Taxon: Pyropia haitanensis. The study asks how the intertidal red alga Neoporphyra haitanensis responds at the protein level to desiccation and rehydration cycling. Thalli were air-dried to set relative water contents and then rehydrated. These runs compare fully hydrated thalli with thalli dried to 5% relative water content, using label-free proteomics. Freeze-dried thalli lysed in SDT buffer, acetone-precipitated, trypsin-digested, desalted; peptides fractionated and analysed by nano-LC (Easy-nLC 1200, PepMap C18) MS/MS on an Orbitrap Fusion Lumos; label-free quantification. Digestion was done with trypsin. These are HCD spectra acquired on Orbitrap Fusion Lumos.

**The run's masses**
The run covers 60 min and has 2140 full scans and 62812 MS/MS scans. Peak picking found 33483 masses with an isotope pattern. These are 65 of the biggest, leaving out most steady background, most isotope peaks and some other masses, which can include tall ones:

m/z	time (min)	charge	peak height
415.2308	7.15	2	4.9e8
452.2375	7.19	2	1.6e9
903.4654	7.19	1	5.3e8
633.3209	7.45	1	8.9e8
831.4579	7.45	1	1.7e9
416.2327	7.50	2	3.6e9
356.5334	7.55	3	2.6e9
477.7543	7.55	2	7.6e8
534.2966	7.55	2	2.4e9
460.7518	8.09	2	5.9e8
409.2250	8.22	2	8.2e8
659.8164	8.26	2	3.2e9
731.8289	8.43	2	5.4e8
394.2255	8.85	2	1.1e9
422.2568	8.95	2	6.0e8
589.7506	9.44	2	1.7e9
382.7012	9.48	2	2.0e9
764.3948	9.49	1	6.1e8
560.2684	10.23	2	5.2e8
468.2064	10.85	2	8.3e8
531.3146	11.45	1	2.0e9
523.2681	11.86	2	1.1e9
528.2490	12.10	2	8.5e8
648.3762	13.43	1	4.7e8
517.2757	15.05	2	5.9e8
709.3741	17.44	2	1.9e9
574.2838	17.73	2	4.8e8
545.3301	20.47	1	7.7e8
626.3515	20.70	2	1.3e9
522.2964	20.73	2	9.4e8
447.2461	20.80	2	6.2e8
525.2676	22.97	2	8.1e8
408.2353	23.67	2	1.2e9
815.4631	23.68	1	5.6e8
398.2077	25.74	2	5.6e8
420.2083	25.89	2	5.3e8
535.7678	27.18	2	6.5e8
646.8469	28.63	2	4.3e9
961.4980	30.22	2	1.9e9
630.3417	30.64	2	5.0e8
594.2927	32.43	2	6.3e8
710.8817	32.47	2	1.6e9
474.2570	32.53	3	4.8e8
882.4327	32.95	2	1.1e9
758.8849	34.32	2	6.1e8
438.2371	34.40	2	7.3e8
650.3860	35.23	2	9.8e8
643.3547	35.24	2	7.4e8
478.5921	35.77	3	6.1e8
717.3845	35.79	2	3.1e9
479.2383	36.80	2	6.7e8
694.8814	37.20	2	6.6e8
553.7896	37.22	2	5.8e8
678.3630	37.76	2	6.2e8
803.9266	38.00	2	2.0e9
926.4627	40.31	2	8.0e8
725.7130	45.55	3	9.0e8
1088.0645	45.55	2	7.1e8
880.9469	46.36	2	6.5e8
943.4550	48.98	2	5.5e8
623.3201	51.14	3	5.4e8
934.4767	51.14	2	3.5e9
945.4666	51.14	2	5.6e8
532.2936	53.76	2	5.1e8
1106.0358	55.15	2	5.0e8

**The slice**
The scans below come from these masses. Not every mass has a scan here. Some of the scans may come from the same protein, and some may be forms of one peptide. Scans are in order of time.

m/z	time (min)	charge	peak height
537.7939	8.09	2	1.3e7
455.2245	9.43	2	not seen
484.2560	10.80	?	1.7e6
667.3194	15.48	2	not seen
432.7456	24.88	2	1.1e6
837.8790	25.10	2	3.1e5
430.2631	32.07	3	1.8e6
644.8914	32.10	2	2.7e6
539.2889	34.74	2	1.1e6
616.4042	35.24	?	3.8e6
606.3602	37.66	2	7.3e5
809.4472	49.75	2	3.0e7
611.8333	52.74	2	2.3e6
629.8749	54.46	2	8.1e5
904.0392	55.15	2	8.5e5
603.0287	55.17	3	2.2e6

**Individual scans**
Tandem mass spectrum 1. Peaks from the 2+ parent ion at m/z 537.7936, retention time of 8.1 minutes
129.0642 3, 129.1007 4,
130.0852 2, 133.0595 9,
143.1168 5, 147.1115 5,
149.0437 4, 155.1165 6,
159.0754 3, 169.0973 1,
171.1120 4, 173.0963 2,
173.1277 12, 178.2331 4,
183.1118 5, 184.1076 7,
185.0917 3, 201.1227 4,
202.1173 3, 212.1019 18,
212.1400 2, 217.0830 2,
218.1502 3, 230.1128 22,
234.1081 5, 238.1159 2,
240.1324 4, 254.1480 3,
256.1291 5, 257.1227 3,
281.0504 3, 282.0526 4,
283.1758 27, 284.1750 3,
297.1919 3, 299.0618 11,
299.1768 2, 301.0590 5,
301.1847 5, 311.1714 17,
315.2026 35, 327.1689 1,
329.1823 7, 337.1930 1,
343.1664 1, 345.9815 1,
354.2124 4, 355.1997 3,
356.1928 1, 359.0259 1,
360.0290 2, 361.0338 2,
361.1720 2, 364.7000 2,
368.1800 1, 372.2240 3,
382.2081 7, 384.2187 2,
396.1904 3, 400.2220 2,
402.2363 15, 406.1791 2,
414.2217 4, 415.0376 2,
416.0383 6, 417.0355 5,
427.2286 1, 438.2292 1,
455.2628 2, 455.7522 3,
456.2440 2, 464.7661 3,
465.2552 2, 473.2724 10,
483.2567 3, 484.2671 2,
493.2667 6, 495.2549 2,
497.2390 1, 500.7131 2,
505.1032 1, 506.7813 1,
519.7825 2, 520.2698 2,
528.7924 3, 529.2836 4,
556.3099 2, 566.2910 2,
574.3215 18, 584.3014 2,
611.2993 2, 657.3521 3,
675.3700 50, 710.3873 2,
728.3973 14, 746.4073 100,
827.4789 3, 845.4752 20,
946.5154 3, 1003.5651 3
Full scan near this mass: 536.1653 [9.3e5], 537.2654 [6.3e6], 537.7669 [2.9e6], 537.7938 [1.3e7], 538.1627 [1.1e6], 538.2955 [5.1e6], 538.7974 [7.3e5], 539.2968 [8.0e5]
Peptide call: AGTVATTASPAK
Estimated confidence: 0.99
Protein: Uncharacterized protein (I4F81_008229, A0ACC3C6M0, Pyropia yezoensis)
Fragment matches: 147.11 = y1+; 218.15 = y2+; 315.20 = y3+; 402.24 = y4+; 473.27 = y5+; 574.32 = y6+; 675.37 = y7+; 746.41 = y8+; 845.48 = y9+; 946.52 = y10+; 129.06 = b2+; 230.11 = b3+; 329.18 = b4+; 400.22 = b5+; 129.10 = y1-H2O+; 130.09 = y1-NH3+; 201.12 = y2-NH3+; 297.19 = y3-H2O+; 384.22 = y4-H2O+; 455.26 = y5-H2O+; 456.24 = y5-NH3+; 556.31 = y6-H2O+; 657.35 = y7-H2O+; 728.40 = y8-H2O+; 364.70 = y8-H2O++; 464.77 = y10-H2O++; 465.26 = y10-NH3++; 493.27 = y11-H2O++; 212.10 = b3-H2O+; 311.17 = b4-H2O+; 382.21 = b5-H2O+; 483.26 = b6-H2O+; 584.30 = b7-H2O+; 202.12 = a3+; 301.18 = a4+; 372.22 = a5+; 528.79 = parent-H2O++; 529.28 = parent-NH3++; 143.12 = int(VA-CO); 159.08 = int(GT); 169.10 = int(PA); 171.11 = int(VA); 185.09 = int(SP); 256.13 = int(ASP); 327.17 = int(ASPA); 361.17 = int(TTAS)

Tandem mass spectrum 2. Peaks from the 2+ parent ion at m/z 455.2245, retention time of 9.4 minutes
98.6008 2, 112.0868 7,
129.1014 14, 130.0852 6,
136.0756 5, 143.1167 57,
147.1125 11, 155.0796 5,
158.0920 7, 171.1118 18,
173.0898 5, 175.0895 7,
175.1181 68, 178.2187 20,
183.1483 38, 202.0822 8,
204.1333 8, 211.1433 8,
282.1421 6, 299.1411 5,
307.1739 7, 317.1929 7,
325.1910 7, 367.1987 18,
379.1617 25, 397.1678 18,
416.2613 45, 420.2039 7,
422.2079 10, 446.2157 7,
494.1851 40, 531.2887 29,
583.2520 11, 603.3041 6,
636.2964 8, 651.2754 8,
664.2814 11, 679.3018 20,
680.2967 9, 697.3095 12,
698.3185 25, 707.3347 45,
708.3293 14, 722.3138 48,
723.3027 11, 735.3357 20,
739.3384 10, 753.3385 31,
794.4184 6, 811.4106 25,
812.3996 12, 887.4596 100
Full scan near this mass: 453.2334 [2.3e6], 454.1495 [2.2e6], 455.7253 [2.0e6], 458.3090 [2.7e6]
Peptide call: LGGEDVAAR with a sodium ion in place of a proton (+21.982 Da) (unlocalised)
Estimated confidence: 0.90
Protein: Uncharacterized protein (I4F81_010022, A0ACC3CC38, Pyropia yezoensis)
Fragment matches: 175.12 = y1+; 317.19 = y3+; 416.26 = y4+; 531.29 = y5+; 739.34 = y7+; 171.11 = b2+; 379.16 = b4+; 494.19 = b5+; 664.28 = b7+; 735.34 = b8+; 158.09 = y1-NH3+; 722.31 = y7-NH3+; 143.12 = a2+; 636.30 = a7+; 707.33 = a8+; 446.22 = parent-H2O++; 112.09 = immonium R-NH3

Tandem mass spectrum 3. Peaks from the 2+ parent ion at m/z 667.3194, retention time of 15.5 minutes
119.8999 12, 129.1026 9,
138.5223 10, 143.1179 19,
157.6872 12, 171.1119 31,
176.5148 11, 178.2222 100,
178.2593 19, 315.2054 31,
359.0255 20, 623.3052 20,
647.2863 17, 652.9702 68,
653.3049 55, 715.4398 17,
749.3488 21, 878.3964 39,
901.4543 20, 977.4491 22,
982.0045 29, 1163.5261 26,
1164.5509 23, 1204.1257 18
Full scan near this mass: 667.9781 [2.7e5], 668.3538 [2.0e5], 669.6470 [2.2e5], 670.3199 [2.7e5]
Peptide call: VAADVEMSDTPAK
Estimated confidence: 0.90
Protein: Uncharacterized protein (I4F81_011210, A0ACC3CEW9, Pyropia yezoensis)
Fragment matches: 315.21 = y3+; 749.35 = y7+; 878.40 = y8+; 977.45 = y9+; 1163.53 = y11+; 171.11 = b2+; 129.10 = y1-H2O+; 143.12 = a2+

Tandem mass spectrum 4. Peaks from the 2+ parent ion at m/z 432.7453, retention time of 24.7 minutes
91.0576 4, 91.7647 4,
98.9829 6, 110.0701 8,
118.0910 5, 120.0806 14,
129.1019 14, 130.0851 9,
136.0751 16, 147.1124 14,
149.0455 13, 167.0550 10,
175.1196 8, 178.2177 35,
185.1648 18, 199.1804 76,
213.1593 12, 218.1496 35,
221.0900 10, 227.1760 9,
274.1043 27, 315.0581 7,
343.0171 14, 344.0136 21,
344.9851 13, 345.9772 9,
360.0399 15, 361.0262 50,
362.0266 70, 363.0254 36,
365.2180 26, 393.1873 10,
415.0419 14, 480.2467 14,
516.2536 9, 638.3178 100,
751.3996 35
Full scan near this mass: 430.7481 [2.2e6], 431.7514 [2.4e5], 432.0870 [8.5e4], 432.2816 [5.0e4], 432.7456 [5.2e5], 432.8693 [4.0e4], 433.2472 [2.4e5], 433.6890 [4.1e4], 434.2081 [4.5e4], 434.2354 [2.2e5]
Peptide call: ILSADFAK
Estimated confidence: 0.99
Protein: Uncharacterized protein (I4F81_005787, A0ACC3BZE2, Pyropia yezoensis)
Fragment matches: 147.11 = y1+; 218.15 = y2+; 365.22 = y3+; 480.25 = y4+; 638.32 = y6+; 751.40 = y7+; 227.18 = b2+; 129.10 = y1-H2O+; 130.09 = y1-NH3+; 199.18 = a2+; 274.10 = int(SAD); 120.08 = immonium F

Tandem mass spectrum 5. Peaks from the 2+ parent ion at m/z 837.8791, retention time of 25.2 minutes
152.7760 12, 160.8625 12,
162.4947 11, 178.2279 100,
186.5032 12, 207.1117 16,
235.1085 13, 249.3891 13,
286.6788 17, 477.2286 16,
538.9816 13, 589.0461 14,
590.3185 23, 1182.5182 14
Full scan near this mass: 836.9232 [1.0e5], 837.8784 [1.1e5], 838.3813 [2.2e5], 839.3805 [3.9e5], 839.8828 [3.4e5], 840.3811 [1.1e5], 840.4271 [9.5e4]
Peptide call: YAEEAYDSGVLTNDK
Estimated confidence: 0.60
Protein: Uncharacterized protein (I4F81_010022, A0ACC3CC38, Pyropia yezoensis), if the peptide is right
Fragment matches: 477.23 = y4+; 590.32 = y5+; 235.11 = b2+; 207.11 = a2+

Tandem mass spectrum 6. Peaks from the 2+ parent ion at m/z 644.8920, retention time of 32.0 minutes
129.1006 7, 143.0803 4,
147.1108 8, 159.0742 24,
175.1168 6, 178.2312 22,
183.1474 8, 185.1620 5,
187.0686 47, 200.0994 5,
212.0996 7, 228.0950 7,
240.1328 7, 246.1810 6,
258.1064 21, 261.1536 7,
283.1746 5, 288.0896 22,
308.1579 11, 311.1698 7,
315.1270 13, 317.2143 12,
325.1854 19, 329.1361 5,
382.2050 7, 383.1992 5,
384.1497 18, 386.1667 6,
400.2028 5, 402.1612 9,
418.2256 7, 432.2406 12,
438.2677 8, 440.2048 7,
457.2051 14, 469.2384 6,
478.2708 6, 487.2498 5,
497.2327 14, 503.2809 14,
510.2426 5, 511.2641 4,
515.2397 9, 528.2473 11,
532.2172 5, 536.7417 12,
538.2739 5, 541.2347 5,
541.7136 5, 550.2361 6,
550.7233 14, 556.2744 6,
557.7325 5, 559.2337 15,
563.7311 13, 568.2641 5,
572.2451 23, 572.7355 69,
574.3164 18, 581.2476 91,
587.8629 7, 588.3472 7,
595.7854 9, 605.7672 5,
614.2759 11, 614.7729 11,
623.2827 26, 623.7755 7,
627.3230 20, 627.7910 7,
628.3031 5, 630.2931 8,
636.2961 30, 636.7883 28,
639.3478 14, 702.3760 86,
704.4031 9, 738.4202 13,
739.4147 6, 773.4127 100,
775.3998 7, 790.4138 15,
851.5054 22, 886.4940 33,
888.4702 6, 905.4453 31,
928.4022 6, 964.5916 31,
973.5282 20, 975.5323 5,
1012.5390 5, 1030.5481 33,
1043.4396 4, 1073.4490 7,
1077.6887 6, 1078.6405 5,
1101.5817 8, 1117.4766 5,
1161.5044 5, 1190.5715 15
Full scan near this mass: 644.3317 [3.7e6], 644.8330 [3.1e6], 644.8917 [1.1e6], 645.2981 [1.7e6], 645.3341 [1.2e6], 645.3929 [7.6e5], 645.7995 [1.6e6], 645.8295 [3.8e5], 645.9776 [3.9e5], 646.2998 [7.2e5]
Peptide call: NPILLVHQIGGK
Estimated confidence: 0.90
Protein: Uncharacterized protein (I4F81_007000, A0ACC3C289, Pyropia yezoensis)
Fragment matches: 147.11 = y1+; 261.15 = y3+; 639.35 = y6+; 738.42 = y7+; 851.51 = y8+; 964.59 = y9+; 587.86 = y11++; 212.10 = b2+; 325.19 = b3+; 438.27 = b4+; 129.10 = y1-H2O+; 308.16 = b3-NH3+

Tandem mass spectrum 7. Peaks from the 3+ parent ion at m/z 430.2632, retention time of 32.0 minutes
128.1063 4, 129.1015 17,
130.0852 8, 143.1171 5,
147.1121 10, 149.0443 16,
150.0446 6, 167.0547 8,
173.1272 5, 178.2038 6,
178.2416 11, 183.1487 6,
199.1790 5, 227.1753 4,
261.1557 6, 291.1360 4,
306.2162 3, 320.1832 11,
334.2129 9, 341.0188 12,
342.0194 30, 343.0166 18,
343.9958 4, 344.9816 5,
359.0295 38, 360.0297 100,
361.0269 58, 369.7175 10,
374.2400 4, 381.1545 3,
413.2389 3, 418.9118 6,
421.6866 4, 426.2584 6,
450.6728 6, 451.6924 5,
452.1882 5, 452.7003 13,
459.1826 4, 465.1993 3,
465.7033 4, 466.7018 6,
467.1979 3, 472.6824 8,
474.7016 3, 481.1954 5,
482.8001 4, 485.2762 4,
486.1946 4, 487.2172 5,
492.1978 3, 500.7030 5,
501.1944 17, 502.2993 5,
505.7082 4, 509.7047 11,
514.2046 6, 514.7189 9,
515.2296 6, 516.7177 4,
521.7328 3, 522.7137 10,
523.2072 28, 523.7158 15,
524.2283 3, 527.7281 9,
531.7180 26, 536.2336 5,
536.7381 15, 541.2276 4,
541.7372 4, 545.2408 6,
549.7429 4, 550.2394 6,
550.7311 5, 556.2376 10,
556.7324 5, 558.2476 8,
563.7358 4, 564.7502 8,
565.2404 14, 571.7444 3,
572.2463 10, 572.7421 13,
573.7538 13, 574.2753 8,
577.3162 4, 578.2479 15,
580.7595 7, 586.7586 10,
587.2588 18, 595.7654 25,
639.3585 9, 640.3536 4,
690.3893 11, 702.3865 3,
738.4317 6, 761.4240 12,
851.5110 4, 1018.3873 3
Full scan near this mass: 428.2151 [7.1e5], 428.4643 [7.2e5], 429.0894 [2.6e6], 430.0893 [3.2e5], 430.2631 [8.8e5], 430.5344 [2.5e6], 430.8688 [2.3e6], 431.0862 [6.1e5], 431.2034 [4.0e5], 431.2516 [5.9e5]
The same neutral mass as scan 6, in a different charge state and at about the same time. Shared peaks include that scan's y1+, y3+, y6+, y7+ and y8+.
Peptide call: NPILLVHQIGGK
Estimated confidence: 0.90
Protein: Uncharacterized protein (I4F81_007000, A0ACC3C289, Pyropia yezoensis)
Fragment matches: 147.11 = y1+; 261.16 = y3+; 374.24 = y4+; 502.30 = y5+; 639.36 = y6+; 320.18 = y6++; 738.43 = y7+; 369.72 = y7++; 851.51 = y8+; 426.26 = y8++; 482.80 = y9++; 129.10 = y1-H2O+; 130.09 = y1-NH3+; 485.28 = y5-NH3+

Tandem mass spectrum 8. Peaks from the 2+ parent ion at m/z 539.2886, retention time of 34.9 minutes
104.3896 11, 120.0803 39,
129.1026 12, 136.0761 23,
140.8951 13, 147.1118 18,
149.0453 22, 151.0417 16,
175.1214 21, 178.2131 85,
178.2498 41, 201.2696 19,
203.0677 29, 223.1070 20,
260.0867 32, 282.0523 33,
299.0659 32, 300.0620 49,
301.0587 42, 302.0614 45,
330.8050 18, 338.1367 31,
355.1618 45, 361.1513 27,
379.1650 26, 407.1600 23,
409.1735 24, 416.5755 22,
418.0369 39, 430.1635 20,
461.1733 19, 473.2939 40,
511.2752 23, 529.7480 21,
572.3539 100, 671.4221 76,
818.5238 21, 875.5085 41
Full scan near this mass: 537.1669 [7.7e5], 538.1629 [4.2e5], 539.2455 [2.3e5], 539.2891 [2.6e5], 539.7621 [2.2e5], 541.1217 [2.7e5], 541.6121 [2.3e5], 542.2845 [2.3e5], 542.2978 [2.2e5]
Peptide call: no confident match

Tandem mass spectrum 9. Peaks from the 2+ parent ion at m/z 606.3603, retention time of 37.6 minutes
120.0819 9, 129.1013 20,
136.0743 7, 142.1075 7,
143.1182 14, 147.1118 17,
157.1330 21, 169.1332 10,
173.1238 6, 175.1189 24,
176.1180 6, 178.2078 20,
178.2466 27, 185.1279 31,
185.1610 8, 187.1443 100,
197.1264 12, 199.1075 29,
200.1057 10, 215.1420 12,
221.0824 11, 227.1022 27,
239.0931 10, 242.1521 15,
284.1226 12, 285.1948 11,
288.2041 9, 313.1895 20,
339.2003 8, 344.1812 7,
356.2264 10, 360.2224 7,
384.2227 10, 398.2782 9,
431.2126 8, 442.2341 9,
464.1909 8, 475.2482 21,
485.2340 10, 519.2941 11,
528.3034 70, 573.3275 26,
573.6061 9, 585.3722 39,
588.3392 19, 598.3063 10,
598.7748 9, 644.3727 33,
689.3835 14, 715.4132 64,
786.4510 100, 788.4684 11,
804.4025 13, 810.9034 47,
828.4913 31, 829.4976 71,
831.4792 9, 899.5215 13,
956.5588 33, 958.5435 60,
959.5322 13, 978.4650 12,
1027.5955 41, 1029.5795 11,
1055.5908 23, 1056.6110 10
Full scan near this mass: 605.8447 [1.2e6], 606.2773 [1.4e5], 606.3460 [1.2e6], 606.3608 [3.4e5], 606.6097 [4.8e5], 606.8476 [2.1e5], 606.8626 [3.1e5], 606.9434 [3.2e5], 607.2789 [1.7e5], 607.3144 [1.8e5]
Peptide call: LAAGLAAAGVELR
Estimated confidence: 0.99
Protein: Uncharacterized protein (I4F81_001455, A0ACC3BLL9, Pyropia yezoensis)
Fragment matches: 175.12 = y1+; 288.20 = y2+; 573.33 = y5+; 644.37 = y6+; 715.41 = y7+; 786.45 = y8+; 899.52 = y9+; 956.56 = y10+; 1027.60 = y11+; 185.13 = b2+; 313.19 = b4+; 157.13 = a2+; 285.19 = a4+; 200.11 = int(AAG); 242.15 = int(AGL)

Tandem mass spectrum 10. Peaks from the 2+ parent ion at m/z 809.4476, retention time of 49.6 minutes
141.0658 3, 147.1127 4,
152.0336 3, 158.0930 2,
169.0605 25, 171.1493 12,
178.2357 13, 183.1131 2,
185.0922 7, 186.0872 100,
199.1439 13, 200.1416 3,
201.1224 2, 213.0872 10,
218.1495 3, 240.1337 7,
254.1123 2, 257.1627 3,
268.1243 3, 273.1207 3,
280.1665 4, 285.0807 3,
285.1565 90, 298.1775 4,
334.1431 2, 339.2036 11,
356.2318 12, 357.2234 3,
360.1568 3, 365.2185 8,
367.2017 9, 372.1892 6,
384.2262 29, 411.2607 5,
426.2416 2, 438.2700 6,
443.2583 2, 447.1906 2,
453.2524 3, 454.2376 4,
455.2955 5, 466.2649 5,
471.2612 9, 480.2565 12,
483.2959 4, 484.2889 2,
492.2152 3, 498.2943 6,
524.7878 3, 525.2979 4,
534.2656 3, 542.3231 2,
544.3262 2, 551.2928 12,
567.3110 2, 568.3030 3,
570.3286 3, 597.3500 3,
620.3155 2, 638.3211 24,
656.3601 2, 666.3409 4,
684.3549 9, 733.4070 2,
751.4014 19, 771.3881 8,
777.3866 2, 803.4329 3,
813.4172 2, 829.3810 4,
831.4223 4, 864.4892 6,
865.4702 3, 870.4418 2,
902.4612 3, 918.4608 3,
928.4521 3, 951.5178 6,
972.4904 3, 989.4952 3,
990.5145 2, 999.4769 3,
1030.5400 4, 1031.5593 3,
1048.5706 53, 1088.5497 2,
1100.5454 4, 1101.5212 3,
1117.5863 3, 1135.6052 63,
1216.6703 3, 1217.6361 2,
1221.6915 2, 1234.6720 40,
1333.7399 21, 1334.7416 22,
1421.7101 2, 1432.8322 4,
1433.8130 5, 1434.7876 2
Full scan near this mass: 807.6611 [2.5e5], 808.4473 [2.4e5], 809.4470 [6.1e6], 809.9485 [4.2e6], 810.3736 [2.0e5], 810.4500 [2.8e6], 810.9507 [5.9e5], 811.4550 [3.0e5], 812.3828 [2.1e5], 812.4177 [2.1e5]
Relative to scan 4, this peptide measures about 753.40 Da heavier. The peaks in common include scan 4's y1+, y2+, y3+, y6+ and y7+.
Peptide call: GQVVVSPSILSADFAK
Estimated confidence: 0.99
Protein: Uncharacterized protein (I4F81_005787, A0ACC3BZE2, Pyropia yezoensis)
Fragment matches: 147.11 = y1+; 218.15 = y2+; 365.22 = y3+; 551.29 = y5+; 638.32 = y6+; 751.40 = y7+; 864.49 = y8+; 951.52 = y9+; 1048.57 = y10+; 524.79 = y10++; 1135.61 = y11+; 568.30 = y11++; 1234.67 = y12+; 1333.74 = y13+; 1432.83 = y14+; 186.09 = b2+; 285.16 = b3+; 384.23 = b4+; 483.30 = b5+; 570.33 = b6+; 200.14 = y2-H2O+; 201.12 = y2-NH3+; 534.27 = y5-NH3+; 620.32 = y6-H2O+; 1030.54 = y10-H2O+; 1031.56 = y10-NH3+; 1117.59 = y11-H2O+; 1216.67 = y12-H2O+; 1217.64 = y12-NH3+; 169.06 = b2-NH3+; 268.12 = b3-NH3+; 367.20 = b4-NH3+; 466.26 = b5-NH3+; 158.09 = a2+; 257.16 = a3+; 356.23 = a4+; 455.30 = a5+; 171.15 = int(VV-CO); 185.09 = int(SP); 199.14 = int(VV); 280.17 = int(PSI-H2O); 298.18 = int(PSI); 334.14 = int(ADF); 411.26 = int(PSIL); 498.29 = int(PSILS); 1334.74 = y13+ M+1

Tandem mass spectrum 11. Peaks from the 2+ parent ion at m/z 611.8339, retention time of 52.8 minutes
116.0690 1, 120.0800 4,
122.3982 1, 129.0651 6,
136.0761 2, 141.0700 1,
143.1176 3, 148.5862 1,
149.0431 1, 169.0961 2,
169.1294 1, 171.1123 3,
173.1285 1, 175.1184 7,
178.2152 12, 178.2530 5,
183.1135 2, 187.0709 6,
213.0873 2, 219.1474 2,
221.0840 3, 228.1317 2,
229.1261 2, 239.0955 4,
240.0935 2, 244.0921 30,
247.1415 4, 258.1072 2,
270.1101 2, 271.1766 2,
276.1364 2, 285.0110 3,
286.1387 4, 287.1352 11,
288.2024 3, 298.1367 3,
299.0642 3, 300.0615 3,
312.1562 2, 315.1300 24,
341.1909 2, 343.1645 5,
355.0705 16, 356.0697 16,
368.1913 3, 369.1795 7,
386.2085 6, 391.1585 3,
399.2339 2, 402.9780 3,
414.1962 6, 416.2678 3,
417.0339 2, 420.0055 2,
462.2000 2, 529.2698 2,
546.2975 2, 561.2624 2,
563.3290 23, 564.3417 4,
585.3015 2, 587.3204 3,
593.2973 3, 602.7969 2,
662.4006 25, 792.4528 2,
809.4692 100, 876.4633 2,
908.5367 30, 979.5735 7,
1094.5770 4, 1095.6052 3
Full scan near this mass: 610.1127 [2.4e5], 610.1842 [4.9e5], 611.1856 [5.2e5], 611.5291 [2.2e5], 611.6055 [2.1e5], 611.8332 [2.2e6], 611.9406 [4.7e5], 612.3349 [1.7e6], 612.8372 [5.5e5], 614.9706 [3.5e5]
Peptide call: GADAVFVFQLR
Estimated confidence: 0.99
Protein: Uncharacterized protein (I4F81_007000, A0ACC3C289, Pyropia yezoensis)
Fragment matches: 175.12 = y1+; 288.20 = y2+; 416.27 = y3+; 563.33 = y4+; 662.40 = y5+; 809.47 = y6+; 908.54 = y7+; 979.57 = y8+; 129.07 = b2+; 244.09 = b3+; 315.13 = b4+; 414.20 = b5+; 561.26 = b6+; 271.18 = y2-NH3+; 399.23 = y3-NH3+; 546.30 = y4-NH3+; 792.45 = y6-NH3+; 287.14 = a4+; 143.12 = int(AV-CO); 171.11 = int(AV); 187.07 = int(AD); 219.15 = int(VF-CO); 247.14 = int(VF); 258.11 = int(ADA); 276.14 = int(FQ); 286.14 = int(DAV); 120.08 = immonium F

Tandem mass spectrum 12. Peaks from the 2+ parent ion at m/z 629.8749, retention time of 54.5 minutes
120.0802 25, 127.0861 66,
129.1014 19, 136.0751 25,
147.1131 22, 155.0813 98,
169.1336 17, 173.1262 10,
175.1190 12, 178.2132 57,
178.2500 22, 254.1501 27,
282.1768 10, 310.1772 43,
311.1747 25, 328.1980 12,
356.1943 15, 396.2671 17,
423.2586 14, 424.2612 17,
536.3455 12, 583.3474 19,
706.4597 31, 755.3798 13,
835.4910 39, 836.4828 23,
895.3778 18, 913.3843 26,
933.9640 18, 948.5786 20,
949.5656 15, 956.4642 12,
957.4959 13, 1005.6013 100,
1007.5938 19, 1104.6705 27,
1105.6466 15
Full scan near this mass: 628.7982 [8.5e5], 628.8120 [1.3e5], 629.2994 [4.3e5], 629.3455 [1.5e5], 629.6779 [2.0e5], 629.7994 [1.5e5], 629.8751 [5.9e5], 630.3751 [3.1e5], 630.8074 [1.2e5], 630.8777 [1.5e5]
Peptide call: GPVGLEGLLIYK
Estimated confidence: 0.99
Protein: Uncharacterized protein (I4F81_001455, A0ACC3BLL9, Pyropia yezoensis)
Fragment matches: 147.11 = y1+; 310.18 = y2+; 423.26 = y3+; 536.35 = y4+; 706.46 = y6+; 835.49 = y7+; 948.58 = y8+; 1005.60 = y9+; 1104.67 = y10+; 155.08 = b2+; 254.15 = b3+; 311.17 = b4+; 424.26 = b5+; 836.48 = b9+; 949.57 = b10+; 129.10 = y1-H2O+; 127.09 = a2+; 136.08 = immonium Y

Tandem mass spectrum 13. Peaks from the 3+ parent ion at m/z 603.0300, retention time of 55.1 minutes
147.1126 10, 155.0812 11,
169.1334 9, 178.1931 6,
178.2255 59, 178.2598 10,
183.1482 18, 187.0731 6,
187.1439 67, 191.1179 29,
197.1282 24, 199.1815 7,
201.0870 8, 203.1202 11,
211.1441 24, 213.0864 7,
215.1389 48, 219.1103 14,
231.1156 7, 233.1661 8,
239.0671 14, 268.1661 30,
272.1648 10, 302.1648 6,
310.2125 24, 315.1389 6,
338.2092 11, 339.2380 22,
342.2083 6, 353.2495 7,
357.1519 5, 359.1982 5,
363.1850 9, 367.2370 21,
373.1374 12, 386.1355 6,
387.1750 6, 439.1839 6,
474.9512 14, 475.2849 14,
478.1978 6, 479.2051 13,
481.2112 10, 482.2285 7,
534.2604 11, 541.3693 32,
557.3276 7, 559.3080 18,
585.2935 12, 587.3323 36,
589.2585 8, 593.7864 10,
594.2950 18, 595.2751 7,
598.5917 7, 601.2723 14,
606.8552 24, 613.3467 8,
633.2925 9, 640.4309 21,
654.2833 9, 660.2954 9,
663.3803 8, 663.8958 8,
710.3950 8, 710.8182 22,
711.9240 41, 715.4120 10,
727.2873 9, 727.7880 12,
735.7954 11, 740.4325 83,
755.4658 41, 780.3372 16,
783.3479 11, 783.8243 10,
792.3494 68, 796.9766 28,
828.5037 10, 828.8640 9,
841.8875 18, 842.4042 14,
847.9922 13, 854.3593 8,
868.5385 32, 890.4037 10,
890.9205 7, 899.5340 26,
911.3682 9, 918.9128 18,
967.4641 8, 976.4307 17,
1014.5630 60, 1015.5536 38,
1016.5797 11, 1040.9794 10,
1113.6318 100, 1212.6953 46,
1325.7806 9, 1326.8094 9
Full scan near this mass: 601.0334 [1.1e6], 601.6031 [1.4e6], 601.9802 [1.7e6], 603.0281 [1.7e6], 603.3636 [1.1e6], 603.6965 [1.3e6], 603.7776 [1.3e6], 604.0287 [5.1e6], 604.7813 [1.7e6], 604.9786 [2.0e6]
Peptide call: ITIGPLVVDALRPVTDK
Estimated confidence: 0.99
Protein: Uncharacterized protein (I4F81_005787, A0ACC3BZE2, Pyropia yezoensis)
Fragment matches: 147.11 = y1+; 363.19 = y3+; 559.31 = y5+; 715.41 = y6+; 828.50 = y7+; 899.53 = y8+; 1014.56 = y9+; 1113.63 = y10+; 557.33 = y10++; 1212.70 = y11+; 606.86 = y11++; 1325.78 = y12+; 711.92 = y13++; 740.43 = y14++; 796.98 = y15++; 215.14 = b2+; 197.13 = b2-H2O+; 310.21 = b3-H2O+; 367.24 = b4-H2O+; 187.14 = a2+; 268.17 = int(IGP)

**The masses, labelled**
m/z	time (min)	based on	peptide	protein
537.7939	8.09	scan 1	AGTVATTASPAK	Uncharacterized protein (A0ACC3C6M0)
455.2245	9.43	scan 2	LGGEDVAAR and a sodium ion in place of a proton (+21.982 Da), position not fixed by the fragments	Uncharacterized protein (A0ACC3CC38)
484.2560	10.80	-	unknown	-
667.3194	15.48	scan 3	VAADVEMSDTPAK	Uncharacterized protein (A0ACC3CEW9)
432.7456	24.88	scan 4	ILSADFAK	Uncharacterized protein (A0ACC3BZE2)
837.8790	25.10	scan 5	YAEEAYDSGVLTNDK (uncertain)	Uncharacterized protein (A0ACC3CC38), if the peptide is right
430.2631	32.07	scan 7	NPILLVHQIGGK	Uncharacterized protein (A0ACC3C289)
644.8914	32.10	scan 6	NPILLVHQIGGK	Uncharacterized protein (A0ACC3C289)
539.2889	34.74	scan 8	unknown	-
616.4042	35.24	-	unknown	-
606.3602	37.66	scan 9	LAAGLAAAGVELR	Uncharacterized protein (A0ACC3BLL9)
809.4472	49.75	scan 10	GQVVVSPSILSADFAK	Uncharacterized protein (A0ACC3BZE2)
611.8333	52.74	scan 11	GADAVFVFQLR	Uncharacterized protein (A0ACC3C289)
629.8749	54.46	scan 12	GPVGLEGLLIYK	Uncharacterized protein (A0ACC3BLL9)
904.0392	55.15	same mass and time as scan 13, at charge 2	ITIGPLVVDALRPVTDK	Uncharacterized protein (A0ACC3BZE2)
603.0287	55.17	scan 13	ITIGPLVVDALRPVTDK	Uncharacterized protein (A0ACC3BZE2)

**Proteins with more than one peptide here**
- Scans 4, 10 and 13: 3 peptides of Uncharacterized protein (I4F81_005787, A0ACC3BZE2, Pyropia yezoensis). These scans cover residues 50-65 and 94-110 of its 274 residues.
- Scans 6, 7 and 11: 2 peptides of Uncharacterized protein (I4F81_007000, A0ACC3C289, Pyropia yezoensis). These scans cover residues 242-252 and 277-288 of its 453 residues.
- Scans 9 and 12: 2 peptides of Uncharacterized protein (I4F81_001455, A0ACC3BLL9, Pyropia yezoensis). These scans cover residues 284-296 and 415-426 of its 447 residues.